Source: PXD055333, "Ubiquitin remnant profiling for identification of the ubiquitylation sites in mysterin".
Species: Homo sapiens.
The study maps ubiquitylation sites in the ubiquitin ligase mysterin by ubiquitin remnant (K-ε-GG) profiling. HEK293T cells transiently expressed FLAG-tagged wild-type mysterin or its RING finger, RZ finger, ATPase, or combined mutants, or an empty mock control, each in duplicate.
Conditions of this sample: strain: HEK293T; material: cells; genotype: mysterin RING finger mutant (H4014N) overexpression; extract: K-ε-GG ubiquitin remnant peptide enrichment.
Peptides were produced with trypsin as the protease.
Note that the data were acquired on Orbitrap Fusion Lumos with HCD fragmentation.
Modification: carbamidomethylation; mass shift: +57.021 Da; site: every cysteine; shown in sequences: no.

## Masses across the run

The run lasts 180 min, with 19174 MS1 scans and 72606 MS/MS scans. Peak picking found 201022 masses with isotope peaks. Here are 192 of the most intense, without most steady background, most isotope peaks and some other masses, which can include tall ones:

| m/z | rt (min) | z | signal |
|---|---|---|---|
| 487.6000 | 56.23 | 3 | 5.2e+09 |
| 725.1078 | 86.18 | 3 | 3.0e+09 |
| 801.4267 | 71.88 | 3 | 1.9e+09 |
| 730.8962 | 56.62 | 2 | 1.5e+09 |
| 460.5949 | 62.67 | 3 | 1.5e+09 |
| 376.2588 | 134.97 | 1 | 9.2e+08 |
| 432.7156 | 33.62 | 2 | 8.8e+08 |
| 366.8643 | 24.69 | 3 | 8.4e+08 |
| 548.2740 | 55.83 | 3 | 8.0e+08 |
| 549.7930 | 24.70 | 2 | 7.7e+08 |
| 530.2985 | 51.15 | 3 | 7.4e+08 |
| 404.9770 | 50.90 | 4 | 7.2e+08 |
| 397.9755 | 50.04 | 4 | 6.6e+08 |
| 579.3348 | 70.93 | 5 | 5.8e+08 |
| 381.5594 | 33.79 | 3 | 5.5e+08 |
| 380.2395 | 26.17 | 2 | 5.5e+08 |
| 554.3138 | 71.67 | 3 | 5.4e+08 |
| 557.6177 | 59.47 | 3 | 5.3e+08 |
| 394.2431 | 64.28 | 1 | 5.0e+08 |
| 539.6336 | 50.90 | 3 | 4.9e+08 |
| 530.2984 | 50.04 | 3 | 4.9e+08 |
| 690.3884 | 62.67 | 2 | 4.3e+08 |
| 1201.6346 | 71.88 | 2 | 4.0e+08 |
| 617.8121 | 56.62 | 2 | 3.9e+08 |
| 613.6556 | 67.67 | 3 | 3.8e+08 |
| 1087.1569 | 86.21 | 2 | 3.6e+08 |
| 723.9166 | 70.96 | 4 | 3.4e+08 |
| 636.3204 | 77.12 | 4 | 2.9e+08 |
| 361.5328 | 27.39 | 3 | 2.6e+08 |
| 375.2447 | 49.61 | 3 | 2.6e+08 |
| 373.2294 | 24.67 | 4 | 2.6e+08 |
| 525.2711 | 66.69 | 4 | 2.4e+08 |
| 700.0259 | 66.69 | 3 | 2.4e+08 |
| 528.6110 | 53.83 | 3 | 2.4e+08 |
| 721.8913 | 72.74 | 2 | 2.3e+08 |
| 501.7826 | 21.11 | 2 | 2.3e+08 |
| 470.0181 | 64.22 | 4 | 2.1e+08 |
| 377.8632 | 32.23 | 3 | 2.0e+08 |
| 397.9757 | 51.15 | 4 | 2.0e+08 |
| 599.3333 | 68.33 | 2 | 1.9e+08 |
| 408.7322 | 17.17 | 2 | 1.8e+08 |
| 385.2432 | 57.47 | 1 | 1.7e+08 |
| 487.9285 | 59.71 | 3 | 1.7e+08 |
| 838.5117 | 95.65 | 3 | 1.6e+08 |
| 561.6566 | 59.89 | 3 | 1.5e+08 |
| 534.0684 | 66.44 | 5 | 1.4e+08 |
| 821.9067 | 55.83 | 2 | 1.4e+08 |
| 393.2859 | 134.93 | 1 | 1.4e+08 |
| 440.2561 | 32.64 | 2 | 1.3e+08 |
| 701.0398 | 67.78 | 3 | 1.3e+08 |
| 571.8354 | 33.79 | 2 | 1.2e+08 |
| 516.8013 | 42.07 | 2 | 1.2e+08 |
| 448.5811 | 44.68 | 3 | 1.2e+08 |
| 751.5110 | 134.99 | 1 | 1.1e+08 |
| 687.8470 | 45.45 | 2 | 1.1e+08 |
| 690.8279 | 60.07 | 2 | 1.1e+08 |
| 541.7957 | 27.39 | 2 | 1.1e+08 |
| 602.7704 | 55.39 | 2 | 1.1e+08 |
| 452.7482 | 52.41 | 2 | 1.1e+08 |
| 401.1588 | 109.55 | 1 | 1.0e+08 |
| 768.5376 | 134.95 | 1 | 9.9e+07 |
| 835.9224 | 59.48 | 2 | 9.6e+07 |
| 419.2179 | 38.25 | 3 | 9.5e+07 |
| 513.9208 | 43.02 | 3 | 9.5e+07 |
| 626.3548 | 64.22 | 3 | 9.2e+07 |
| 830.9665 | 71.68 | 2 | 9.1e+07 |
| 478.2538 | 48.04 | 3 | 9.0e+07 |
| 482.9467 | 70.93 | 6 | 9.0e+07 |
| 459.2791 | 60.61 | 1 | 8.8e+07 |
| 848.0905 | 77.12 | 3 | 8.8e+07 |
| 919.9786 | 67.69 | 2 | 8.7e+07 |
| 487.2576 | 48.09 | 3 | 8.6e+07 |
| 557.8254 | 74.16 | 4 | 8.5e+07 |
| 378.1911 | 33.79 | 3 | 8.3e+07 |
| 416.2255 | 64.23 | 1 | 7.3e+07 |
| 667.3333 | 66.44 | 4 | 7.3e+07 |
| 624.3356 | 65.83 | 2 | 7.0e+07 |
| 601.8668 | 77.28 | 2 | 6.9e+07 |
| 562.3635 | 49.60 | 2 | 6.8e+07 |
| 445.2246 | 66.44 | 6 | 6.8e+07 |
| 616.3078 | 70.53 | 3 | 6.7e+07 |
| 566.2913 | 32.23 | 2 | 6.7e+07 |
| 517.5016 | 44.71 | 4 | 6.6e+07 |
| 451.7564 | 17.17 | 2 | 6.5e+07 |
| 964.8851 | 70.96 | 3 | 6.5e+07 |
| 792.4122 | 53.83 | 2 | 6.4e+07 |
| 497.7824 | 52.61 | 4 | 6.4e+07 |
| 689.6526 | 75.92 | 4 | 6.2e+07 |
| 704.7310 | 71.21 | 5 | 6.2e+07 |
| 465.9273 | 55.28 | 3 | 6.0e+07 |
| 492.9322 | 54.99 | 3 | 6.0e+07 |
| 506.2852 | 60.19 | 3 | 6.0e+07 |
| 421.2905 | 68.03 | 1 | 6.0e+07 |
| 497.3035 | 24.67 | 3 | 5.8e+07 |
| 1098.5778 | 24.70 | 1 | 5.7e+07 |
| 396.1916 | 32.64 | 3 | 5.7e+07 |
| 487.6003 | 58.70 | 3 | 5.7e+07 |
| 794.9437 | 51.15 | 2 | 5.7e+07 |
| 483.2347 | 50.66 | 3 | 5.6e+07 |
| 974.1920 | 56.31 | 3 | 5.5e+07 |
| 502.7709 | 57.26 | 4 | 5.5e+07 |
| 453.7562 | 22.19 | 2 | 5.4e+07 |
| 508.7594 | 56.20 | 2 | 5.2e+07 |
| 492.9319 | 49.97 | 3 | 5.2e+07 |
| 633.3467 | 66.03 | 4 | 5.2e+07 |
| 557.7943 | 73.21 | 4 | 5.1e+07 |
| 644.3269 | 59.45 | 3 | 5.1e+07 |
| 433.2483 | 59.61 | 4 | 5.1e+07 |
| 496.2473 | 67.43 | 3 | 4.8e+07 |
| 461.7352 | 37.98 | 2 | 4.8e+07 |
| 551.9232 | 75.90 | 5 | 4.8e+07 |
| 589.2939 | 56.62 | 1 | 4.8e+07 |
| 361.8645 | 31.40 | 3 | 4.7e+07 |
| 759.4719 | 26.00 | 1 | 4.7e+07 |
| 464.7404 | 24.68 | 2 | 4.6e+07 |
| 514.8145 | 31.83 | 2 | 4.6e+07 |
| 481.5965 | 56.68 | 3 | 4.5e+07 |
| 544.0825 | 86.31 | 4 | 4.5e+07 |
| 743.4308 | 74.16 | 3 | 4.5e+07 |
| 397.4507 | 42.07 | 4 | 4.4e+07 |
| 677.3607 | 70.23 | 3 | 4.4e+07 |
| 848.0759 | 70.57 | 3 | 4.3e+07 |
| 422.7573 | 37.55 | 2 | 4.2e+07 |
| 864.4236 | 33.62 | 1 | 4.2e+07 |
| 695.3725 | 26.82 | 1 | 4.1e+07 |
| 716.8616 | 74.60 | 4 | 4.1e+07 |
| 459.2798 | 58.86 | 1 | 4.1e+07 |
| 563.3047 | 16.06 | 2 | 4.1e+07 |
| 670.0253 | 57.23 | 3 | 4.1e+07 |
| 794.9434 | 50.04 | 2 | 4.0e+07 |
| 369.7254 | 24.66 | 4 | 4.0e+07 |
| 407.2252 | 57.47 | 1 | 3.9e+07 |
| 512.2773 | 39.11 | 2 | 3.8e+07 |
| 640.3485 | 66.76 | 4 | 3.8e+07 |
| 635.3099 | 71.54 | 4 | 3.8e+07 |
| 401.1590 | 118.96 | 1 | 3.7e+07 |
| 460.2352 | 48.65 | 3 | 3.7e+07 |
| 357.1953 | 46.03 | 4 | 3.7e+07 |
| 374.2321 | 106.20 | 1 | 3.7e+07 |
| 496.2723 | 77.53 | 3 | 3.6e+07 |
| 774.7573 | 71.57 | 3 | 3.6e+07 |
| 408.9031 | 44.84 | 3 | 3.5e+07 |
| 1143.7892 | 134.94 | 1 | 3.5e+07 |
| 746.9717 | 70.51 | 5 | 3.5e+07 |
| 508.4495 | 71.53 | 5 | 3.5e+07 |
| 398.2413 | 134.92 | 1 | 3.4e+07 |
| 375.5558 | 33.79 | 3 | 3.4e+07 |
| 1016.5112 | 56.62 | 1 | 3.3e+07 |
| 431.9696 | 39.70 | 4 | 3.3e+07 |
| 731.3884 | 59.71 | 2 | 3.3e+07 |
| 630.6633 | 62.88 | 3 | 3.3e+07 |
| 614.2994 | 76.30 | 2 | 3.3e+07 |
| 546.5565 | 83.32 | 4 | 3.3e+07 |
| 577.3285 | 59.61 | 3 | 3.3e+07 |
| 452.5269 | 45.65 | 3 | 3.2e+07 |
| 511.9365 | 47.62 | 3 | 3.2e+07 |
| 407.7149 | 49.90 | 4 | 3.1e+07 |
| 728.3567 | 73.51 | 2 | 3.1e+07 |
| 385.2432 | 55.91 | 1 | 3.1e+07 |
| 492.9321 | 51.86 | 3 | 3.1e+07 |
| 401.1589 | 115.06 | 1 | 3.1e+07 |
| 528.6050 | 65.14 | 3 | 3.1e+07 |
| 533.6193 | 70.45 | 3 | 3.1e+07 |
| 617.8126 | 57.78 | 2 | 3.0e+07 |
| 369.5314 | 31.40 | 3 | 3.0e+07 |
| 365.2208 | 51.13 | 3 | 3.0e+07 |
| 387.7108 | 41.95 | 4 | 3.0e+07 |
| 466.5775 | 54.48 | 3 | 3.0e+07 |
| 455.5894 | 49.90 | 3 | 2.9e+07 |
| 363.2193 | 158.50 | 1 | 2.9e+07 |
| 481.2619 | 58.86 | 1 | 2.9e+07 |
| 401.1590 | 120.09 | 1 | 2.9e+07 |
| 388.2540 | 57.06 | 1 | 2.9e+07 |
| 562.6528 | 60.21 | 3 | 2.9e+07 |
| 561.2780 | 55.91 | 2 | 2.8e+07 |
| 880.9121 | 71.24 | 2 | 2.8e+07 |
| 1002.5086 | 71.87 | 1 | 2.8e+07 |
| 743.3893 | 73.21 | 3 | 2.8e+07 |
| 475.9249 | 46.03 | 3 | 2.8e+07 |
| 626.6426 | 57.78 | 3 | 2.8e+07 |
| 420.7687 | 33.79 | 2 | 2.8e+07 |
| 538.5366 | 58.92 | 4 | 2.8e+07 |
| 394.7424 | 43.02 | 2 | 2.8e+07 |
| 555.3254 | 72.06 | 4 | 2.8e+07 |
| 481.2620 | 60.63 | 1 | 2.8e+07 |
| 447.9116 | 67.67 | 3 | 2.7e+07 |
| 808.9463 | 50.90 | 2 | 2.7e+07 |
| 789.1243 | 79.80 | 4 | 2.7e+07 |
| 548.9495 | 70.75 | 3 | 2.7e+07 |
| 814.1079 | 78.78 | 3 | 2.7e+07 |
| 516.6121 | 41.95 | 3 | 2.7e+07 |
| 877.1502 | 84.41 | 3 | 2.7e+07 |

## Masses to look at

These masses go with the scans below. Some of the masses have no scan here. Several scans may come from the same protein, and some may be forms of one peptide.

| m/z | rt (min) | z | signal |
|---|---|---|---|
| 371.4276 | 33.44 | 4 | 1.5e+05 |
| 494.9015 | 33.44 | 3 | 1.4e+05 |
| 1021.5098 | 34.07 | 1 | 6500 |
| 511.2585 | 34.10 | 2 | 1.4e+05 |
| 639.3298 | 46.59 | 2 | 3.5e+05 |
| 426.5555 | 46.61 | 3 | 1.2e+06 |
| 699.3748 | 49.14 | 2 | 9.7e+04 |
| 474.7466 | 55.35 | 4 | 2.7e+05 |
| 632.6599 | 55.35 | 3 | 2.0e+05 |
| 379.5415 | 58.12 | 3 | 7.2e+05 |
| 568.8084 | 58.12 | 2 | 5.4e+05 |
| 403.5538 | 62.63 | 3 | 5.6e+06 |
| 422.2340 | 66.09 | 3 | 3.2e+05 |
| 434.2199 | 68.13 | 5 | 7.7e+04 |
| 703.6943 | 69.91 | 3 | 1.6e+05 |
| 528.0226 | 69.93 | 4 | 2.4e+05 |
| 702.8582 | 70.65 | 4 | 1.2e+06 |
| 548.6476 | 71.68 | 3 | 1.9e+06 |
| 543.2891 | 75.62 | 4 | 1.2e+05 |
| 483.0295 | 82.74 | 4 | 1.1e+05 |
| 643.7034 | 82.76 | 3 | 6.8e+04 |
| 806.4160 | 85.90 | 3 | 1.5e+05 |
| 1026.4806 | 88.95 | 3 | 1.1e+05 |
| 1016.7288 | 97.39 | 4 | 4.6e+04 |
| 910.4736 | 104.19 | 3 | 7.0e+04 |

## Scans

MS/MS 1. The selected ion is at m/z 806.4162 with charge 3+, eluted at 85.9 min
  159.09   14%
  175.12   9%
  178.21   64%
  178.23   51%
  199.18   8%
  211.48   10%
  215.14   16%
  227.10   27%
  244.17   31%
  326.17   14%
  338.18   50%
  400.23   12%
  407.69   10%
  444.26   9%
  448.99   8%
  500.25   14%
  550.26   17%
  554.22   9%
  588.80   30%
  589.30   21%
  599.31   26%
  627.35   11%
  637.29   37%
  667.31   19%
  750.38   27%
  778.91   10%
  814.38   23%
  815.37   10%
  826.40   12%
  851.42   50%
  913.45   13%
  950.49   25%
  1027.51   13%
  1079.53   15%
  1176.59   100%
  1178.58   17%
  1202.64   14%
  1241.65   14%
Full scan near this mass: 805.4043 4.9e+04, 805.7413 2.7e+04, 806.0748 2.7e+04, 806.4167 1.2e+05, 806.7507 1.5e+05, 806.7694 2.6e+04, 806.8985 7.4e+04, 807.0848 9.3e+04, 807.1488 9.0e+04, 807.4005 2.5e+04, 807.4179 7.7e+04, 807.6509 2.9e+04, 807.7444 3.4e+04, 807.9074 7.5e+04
Ion assignments:
mz,ion
159.09,immonium W
175.12,y1
215.14,a2
227.10,int(PE)
326.17,b3-H2O
338.18,y2
500.25,int(K[+114.0429]QE)
550.26,y4
588.80,y10²⁺
599.31,int(K[+114.0429]QEV)
637.29,y5
750.38,y6
851.42,y7
950.49,y8
1079.53,y9
1176.59,y10
1241.65,b9
Best hit: ELTWLK[+114.0429]QEVPEVTLSPDYR, 0.99
From: Puratrophin-1 (PLEKHG4, Q58EX7)

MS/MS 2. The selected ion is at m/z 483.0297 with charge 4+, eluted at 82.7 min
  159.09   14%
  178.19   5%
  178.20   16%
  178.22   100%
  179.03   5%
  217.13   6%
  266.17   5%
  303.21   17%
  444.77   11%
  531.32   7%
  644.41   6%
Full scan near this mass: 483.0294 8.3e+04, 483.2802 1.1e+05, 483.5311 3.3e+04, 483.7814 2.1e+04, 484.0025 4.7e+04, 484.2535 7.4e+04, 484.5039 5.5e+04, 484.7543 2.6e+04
Ion assignments:
mz,ion
159.09,immonium W
266.17,y4²⁺
303.21,y2
444.77,y7²⁺
531.32,y4
644.41,y5
Best hit: IGIK[+114.0429]ESLWPFLIDKR, 0.90
From: Methionine adenosyltransferase 2 subunit beta (MAT2B, Q9NZL9)

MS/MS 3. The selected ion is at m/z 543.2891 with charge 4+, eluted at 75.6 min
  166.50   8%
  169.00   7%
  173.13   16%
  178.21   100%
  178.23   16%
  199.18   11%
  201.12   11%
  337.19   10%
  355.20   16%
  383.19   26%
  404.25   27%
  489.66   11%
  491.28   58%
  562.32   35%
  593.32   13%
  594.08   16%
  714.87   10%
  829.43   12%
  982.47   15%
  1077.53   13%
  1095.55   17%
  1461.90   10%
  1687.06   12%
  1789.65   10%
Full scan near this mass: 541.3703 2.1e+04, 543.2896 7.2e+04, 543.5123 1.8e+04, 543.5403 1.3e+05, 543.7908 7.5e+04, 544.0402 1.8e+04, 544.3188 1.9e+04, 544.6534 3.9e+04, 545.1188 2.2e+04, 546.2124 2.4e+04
Ion assignments:
mz,ion
383.19,b4-H2O
404.25,y4
491.28,y5
562.32,y6
714.87,y13²⁺
1095.55,b9-H2O
Best hit: EASLLDLK[+114.0429]EHASSLASSGLK, 0.60
From: ELKS/Rab6-interacting/CAST family member 1 (ERC1, Q8IUD2), if the peptide is right

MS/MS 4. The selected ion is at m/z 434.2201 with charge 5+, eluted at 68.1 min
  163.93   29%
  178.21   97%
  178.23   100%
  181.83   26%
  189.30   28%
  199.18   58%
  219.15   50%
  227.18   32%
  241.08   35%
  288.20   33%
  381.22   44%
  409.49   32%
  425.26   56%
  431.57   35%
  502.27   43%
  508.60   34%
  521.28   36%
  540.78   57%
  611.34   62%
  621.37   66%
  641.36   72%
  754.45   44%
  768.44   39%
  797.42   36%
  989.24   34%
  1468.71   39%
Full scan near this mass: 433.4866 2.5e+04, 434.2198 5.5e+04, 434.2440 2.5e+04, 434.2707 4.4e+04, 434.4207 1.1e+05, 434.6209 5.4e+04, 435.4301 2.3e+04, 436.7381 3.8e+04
Ion assignments:
mz,ion
241.08,b2-H2O
288.20,y2
425.26,y3
540.78,y7²⁺
611.34,y4
797.42,y5
Best hit: EEDLTEK[+114.0429]KPWWWHLR, 0.55; or EEDLTEKK[+114.0429]PWWWHLR, 0.35
The doubt is over which residue is modified.
From: Cystathionine beta-synthase (CBS, P35520)

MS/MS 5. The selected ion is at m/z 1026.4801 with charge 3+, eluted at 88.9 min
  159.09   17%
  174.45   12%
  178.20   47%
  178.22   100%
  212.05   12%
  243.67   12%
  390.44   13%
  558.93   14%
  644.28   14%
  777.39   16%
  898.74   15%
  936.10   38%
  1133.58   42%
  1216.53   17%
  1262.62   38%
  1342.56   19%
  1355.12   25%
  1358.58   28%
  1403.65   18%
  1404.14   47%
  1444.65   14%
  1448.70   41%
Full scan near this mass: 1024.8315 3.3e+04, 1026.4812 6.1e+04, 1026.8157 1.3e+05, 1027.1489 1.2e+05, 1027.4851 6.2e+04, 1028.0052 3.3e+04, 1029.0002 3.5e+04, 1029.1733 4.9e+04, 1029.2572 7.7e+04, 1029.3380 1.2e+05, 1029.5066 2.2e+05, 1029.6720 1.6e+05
Ion assignments:
mz,ion
159.09,immonium W
936.10,y23³⁺
1133.58,y8
1262.62,y9
1355.12,y22²⁺
1403.65,y23²⁺
1448.70,y10
Best hit: GLTPPASYNLDDDQAAWENELQK[+114.0429]MTR, 0.60
From: ELKS/Rab6-interacting/CAST family member 1 (ERC1, Q8IUD2), if the peptide is right

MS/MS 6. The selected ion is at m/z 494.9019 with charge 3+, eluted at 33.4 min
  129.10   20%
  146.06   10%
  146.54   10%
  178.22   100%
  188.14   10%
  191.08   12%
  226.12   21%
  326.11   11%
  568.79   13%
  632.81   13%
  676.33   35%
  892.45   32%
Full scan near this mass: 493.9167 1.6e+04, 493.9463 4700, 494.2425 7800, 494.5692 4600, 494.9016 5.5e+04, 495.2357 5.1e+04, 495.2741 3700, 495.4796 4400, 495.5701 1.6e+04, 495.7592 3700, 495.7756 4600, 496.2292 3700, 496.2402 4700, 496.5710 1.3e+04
Ion assignments:
mz,ion
129.10,y1-H2O
191.08,a2
632.81,y9²⁺
676.33,y10²⁺
892.45,y6
Best hit: MSEDKPQDYK[+114.0429]K, 0.85
From: Catenin beta-1 (CTNNB1, P35222)

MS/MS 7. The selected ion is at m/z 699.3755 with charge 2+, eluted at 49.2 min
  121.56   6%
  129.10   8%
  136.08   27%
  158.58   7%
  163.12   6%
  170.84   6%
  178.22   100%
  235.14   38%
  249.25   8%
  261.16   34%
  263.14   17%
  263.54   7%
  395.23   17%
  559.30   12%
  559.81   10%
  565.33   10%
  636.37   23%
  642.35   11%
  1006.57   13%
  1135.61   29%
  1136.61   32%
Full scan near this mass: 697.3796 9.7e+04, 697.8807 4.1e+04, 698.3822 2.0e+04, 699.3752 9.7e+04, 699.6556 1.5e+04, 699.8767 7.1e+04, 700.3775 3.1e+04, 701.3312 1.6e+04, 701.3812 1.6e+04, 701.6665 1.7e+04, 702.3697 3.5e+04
Ion assignments:
mz,ion
129.10,y1-H2O
136.08,immonium Y
235.14,a2
263.14,b2
395.23,y3
559.30,y9-H2O²⁺
565.33,y5
636.37,y6
1006.57,y8
1135.61,y9
1136.61,y9 iso1
Best hit: YVEQK[+114.0429]AGITFK, 0.99
From: ATP-dependent RNA helicase DDX50 (DDX50, Q9BQ39)

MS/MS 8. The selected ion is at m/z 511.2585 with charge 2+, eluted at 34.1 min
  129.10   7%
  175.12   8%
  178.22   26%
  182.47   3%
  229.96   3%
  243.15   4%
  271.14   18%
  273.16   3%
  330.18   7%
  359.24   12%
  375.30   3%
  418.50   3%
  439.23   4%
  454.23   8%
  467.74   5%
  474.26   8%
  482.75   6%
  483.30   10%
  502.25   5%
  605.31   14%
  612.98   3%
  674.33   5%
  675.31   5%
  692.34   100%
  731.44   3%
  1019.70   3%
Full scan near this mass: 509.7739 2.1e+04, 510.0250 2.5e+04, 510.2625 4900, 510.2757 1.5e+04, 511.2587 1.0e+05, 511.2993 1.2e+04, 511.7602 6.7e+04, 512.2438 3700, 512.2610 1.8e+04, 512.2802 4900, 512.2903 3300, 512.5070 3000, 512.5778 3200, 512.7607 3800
Ion assignments:
mz,ion
175.12,y1
330.18,b2
359.24,y3
467.74,y7²⁺
474.26,y4
502.25,p-H2O²⁺
605.31,y5
674.33,y6-H2O
675.31,y6-NH3
692.34,y6
Best hit: SK[+114.0429]SMDAIR, 0.99
From: ATP-dependent RNA helicase DDX50 (DDX50, Q9BQ39)

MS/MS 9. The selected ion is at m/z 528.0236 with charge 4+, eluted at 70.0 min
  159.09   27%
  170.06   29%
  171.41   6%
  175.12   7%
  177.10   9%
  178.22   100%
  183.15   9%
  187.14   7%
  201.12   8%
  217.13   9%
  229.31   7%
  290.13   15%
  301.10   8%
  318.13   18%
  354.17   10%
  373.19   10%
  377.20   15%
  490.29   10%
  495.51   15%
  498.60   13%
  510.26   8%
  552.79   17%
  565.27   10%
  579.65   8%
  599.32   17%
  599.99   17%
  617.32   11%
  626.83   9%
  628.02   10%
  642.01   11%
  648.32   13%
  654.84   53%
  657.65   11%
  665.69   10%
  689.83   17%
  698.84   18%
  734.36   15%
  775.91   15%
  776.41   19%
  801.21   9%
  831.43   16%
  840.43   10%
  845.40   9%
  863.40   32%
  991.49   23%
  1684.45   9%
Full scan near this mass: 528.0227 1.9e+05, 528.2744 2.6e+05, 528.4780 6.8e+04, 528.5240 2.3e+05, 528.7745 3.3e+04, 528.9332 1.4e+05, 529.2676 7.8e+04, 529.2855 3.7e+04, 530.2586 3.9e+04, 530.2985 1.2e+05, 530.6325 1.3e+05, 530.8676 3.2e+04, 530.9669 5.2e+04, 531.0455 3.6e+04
Ion assignments:
mz,ion
159.09,immonium W
290.13,a2
318.13,b2
373.19,int(MLQ)
377.20,y3
490.29,y4
552.79,y9²⁺
617.32,y10-H2O²⁺
654.84,y11²⁺
734.36,y6
775.91,y12²⁺
776.41,y12²⁺ iso1
831.43,y13-NH3²⁺
840.43,b6-H2O
863.40,y7
991.49,y8
Best hit: WMLQK[+114.0429]GFLKEEDLTEK, 0.99
From: Cystathionine beta-synthase (CBS, P35520)

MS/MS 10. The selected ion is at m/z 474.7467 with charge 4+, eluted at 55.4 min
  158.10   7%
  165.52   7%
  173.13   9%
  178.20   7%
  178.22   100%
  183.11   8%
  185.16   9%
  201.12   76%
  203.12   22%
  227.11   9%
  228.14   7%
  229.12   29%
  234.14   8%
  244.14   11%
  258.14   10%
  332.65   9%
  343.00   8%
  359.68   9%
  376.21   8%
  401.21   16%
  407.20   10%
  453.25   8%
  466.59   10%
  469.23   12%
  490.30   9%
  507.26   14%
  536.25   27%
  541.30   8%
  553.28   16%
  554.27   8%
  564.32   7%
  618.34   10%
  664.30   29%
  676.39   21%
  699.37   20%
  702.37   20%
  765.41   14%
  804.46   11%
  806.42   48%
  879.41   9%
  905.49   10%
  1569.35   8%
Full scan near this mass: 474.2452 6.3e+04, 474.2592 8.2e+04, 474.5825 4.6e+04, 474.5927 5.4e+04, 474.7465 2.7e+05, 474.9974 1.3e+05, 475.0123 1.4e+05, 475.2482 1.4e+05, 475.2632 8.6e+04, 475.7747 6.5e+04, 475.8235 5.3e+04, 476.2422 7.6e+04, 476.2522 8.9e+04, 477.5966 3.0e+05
Ion assignments:
mz,ion
227.11,b2-NH3
244.14,b2
258.14,y2-NH3
332.65,b5²⁺
376.21,y3
407.20,b3
453.25,y7²⁺
507.26,y4
536.25,b4
664.30,b5
806.42,y6
905.49,y7
Best hit: SRYEQVDLVGK[+114.0429]MTQK, 0.99
From: ATP-dependent RNA helicase DDX50 (DDX50, Q9BQ39)

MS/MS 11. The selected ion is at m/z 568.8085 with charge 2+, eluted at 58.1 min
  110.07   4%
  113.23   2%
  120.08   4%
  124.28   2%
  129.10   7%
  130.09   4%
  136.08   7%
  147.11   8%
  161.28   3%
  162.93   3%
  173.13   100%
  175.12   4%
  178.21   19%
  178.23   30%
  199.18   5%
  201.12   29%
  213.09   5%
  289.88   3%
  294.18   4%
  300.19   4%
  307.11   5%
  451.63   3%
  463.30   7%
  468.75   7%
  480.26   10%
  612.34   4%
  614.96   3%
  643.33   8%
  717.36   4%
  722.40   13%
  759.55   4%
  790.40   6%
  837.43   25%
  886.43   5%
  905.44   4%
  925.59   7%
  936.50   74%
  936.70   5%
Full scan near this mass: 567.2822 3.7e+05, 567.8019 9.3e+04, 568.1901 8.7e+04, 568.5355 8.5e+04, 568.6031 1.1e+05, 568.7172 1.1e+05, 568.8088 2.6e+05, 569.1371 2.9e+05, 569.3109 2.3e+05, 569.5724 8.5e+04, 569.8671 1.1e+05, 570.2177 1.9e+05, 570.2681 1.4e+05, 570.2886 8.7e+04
Ion assignments:
mz,ion
120.08,immonium F
129.10,y1-H2O
130.09,y1-NH3
147.11,y1
173.13,a2
201.12,b2
294.18,y2
300.19,b3
468.75,y6²⁺
480.26,y3
722.40,y4
837.43,y5
936.50,y6
Best hit: TVVDK[+114.0429]WFK, 0.99
From: Cystathionine beta-synthase (CBS, P35520)

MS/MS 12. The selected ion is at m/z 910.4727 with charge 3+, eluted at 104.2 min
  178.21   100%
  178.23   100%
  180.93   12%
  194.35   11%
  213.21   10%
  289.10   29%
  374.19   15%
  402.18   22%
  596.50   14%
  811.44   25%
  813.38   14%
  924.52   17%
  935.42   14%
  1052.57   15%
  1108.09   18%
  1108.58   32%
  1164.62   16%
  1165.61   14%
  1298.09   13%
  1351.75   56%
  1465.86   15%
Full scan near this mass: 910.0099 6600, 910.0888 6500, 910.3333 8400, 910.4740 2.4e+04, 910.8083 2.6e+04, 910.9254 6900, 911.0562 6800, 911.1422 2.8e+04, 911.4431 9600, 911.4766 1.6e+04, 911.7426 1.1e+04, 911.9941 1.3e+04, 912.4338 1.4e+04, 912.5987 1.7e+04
Ion assignments:
mz,ion
289.10,b3
374.19,a4
402.18,b4
811.44,y6
924.52,y7
1108.09,y18²⁺
1108.58,y18²⁺ iso1
1164.62,y19²⁺
1351.75,y10
Best hit: ACGLLGYSSQDLIGQK[+114.0429]LTQFFLR, 0.90
From: PAS domain-containing serine/threonine-protein kinase (PASK, Q96RG2)

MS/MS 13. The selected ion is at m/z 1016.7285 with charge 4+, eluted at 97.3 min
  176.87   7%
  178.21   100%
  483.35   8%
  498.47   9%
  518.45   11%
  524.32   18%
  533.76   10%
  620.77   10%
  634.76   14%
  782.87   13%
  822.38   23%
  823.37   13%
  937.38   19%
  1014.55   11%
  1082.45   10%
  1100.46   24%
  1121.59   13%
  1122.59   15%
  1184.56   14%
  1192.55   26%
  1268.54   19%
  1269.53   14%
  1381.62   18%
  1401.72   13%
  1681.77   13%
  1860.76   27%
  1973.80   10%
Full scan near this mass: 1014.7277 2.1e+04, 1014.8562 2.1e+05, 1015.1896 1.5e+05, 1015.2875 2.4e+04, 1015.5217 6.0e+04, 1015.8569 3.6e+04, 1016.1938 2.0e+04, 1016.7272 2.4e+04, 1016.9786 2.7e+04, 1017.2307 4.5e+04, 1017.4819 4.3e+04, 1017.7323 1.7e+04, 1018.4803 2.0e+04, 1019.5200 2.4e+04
Ion assignments:
mz,ion
634.76,b10²⁺
782.87,b13-NH3²⁺
822.38,y8
937.38,y9
1082.45,b9
1100.46,y10
1192.55,y20²⁺
1268.54,b10
1381.62,b11
1860.76,y16
Best hit: LQAEWHDSDWILSVPAK[+114.0429]LPEIEEYYDGNTSSNSR, 0.60
From: ATP-dependent RNA helicase DDX50 (DDX50, Q9BQ39), if the peptide is right

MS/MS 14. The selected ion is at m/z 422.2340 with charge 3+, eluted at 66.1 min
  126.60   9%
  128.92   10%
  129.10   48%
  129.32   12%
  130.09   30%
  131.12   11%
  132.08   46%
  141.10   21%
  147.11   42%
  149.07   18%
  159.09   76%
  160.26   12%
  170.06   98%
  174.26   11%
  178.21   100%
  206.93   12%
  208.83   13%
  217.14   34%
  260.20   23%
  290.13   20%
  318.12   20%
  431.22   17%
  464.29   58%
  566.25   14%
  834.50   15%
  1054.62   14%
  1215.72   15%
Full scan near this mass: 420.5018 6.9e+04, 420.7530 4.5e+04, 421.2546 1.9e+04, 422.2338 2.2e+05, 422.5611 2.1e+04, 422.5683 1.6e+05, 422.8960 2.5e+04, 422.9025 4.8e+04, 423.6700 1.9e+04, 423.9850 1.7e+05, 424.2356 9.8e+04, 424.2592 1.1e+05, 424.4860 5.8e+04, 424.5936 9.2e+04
Ion assignments:
mz,ion
129.10,y1-H2O
130.09,y1-NH3
147.11,y1
159.09,immonium W
260.20,y2
290.13,a2
318.12,b2
431.22,b3
464.29,y4
834.50,y6
Best hit: WMLQK[+114.0429]GFLK, 0.99
From: Cystathionine beta-synthase (CBS, P35520)

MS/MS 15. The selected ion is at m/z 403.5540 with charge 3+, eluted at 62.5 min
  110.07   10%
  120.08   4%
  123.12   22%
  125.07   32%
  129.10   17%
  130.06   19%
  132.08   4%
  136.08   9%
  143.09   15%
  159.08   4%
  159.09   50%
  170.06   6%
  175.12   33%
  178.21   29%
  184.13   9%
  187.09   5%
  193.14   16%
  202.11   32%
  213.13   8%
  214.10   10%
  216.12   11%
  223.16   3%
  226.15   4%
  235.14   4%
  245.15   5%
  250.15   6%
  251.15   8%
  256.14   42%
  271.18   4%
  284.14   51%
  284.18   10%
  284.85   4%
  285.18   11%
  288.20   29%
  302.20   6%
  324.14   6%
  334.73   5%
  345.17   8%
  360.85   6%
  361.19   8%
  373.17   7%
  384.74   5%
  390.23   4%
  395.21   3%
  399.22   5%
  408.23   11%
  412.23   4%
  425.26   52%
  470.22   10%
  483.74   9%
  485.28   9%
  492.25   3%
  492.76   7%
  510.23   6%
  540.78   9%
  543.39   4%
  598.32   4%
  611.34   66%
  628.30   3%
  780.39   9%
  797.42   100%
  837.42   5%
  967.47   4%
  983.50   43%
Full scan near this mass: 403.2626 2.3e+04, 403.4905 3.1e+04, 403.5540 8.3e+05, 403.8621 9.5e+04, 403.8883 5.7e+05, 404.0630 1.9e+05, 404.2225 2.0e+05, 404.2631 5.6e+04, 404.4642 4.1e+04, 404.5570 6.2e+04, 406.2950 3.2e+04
Ion assignments:
mz,ion
110.07,immonium H
159.09,immonium W
175.12,y1
213.13,y3²⁺
223.16,int(HL-CO)
226.15,b2
251.15,int(HL)
256.14,int(PW-CO)
271.18,y2-NH3
284.14,int(PW)
288.20,y2
324.14,int(WH)
345.17,int(WW-CO)
360.85,y7³⁺
373.17,int(WW)
395.21,b3-NH3
399.22,y5²⁺
408.23,y3-NH3
412.23,b3
425.26,y3
470.22,int(PWW)
483.74,y6-NH3²⁺
492.25,y6²⁺
510.23,int(WWH)
540.78,y7²⁺
598.32,b4
611.34,y4
780.39,y5-NH3
797.42,y5
983.50,y6
Best hit: KPWWWHLR, 0.99
From: Cystathionine beta-synthase (CBS, P35520)

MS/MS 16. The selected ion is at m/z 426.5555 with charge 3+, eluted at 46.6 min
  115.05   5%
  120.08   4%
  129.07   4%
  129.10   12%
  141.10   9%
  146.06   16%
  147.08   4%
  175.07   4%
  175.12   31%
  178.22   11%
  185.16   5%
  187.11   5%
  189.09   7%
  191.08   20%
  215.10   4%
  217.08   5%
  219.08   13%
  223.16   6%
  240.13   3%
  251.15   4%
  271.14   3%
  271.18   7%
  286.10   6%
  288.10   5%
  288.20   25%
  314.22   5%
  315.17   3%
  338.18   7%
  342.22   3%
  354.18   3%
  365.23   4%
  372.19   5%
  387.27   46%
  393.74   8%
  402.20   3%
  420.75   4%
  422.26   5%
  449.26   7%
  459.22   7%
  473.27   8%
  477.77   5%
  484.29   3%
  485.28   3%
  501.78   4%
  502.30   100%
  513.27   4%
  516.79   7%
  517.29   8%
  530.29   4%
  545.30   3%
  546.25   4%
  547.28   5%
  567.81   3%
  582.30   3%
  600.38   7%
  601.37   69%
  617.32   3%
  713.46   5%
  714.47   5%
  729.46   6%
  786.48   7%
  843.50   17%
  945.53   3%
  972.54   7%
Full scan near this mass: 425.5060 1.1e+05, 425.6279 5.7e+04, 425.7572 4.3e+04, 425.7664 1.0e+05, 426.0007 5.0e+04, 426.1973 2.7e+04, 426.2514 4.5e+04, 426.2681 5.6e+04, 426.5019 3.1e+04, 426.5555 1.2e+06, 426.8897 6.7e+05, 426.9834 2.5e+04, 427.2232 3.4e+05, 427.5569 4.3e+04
Ion assignments:
mz,ion
147.08,int(SS-CO)
175.07,int(SS)
175.12,y1
187.11,int(VD-CO)
189.09,int(SE-CO)
191.08,a2
215.10,int(VD)
217.08,int(SE)
219.08,b2
271.18,y2-NH3
288.10,b3-H2O
288.20,y2
314.22,int(K[+114.0429]V-CO)
342.22,int(K[+114.0429]V)
354.18,int(EK[+114.0429]-H2O)
372.19,int(EK[+114.0429])
387.27,y3
422.26,y6²⁺
459.22,int(SEK[+114.0429])
477.77,y7-H2O²⁺
484.29,y4-H2O
502.30,y4
530.29,y8²⁺
546.25,int(SSEK[+114.0429])
601.37,y5
843.50,y6
972.54,y7
Best hit: MSSEK[+114.0429]VDVLR, 0.99
From: Cystathionine beta-synthase (CBS, P35520)

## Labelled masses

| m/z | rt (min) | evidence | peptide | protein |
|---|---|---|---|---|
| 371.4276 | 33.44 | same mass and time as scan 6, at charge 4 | MSEDKPQDYK[+114.0429]K | CTNNB1 |
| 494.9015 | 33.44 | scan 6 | MSEDKPQDYK[+114.0429]K | CTNNB1 |
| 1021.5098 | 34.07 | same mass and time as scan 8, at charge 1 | SK[+114.0429]SMDAIR | DDX50 |
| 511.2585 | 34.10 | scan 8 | SK[+114.0429]SMDAIR | DDX50 |
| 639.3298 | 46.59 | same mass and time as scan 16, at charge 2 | MSSEK[+114.0429]VDVLR | CBS |
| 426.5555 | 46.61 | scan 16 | MSSEK[+114.0429]VDVLR | CBS |
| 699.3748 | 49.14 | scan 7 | YVEQK[+114.0429]AGITFK | DDX50 |
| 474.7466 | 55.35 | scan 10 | SRYEQVDLVGK[+114.0429]MTQK | DDX50 |
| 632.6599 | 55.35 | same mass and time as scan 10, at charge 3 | SRYEQVDLVGK[+114.0429]MTQK | DDX50 |
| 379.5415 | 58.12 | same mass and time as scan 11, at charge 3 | TVVDK[+114.0429]WFK | CBS |
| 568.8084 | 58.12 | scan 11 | TVVDK[+114.0429]WFK | CBS |
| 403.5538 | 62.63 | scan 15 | KPWWWHLR | CBS |
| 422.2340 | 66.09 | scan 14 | WMLQK[+114.0429]GFLK | CBS |
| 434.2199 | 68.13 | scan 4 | EEDLTEK[+114.0429]KPWWWHLR (site uncertain) | CBS |
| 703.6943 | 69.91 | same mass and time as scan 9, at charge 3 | WMLQK[+114.0429]GFLKEEDLTEK | CBS |
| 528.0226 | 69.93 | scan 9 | WMLQK[+114.0429]GFLKEEDLTEK | CBS |
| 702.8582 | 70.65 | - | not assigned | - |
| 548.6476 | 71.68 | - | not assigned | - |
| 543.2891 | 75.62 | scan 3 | EASLLDLK[+114.0429]EHASSLASSGLK (uncertain) | ERC1, if the peptide is right |
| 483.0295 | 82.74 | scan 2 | IGIK[+114.0429]ESLWPFLIDKR | MAT2B |
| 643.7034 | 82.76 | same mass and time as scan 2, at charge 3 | IGIK[+114.0429]ESLWPFLIDKR | MAT2B |
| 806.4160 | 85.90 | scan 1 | ELTWLK[+114.0429]QEVPEVTLSPDYR | PLEKHG4 |
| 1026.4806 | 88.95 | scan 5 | GLTPPASYNLDDDQAAWENELQK[+114.0429]MTR (uncertain) | ERC1, if the peptide is right |
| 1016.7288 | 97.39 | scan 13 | LQAEWHDSDWILSVPAK[+114.0429]LPEIEEYYDGNTSSNSR (uncertain) | DDX50, if the peptide is right |
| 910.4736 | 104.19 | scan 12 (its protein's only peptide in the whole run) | ACGLLGYSSQDLIGQK[+114.0429]LTQFFLR | PASK (rests on one peptide) |

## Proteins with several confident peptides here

- Scans 4, 9, 11, 14, 15 and 16: 6 peptides of Cystathionine beta-synthase (CBS, P35520). These scans cover residues 173-182, 318-325 and 390-413 of its 551 residues.
- Scans 7, 8 and 10: 3 peptides of ATP-dependent RNA helicase DDX50 (DDX50, Q9BQ39). These scans cover residues 343-357, 502-512 and 525-532 of its 737 residues. Scan 13 may belong here too.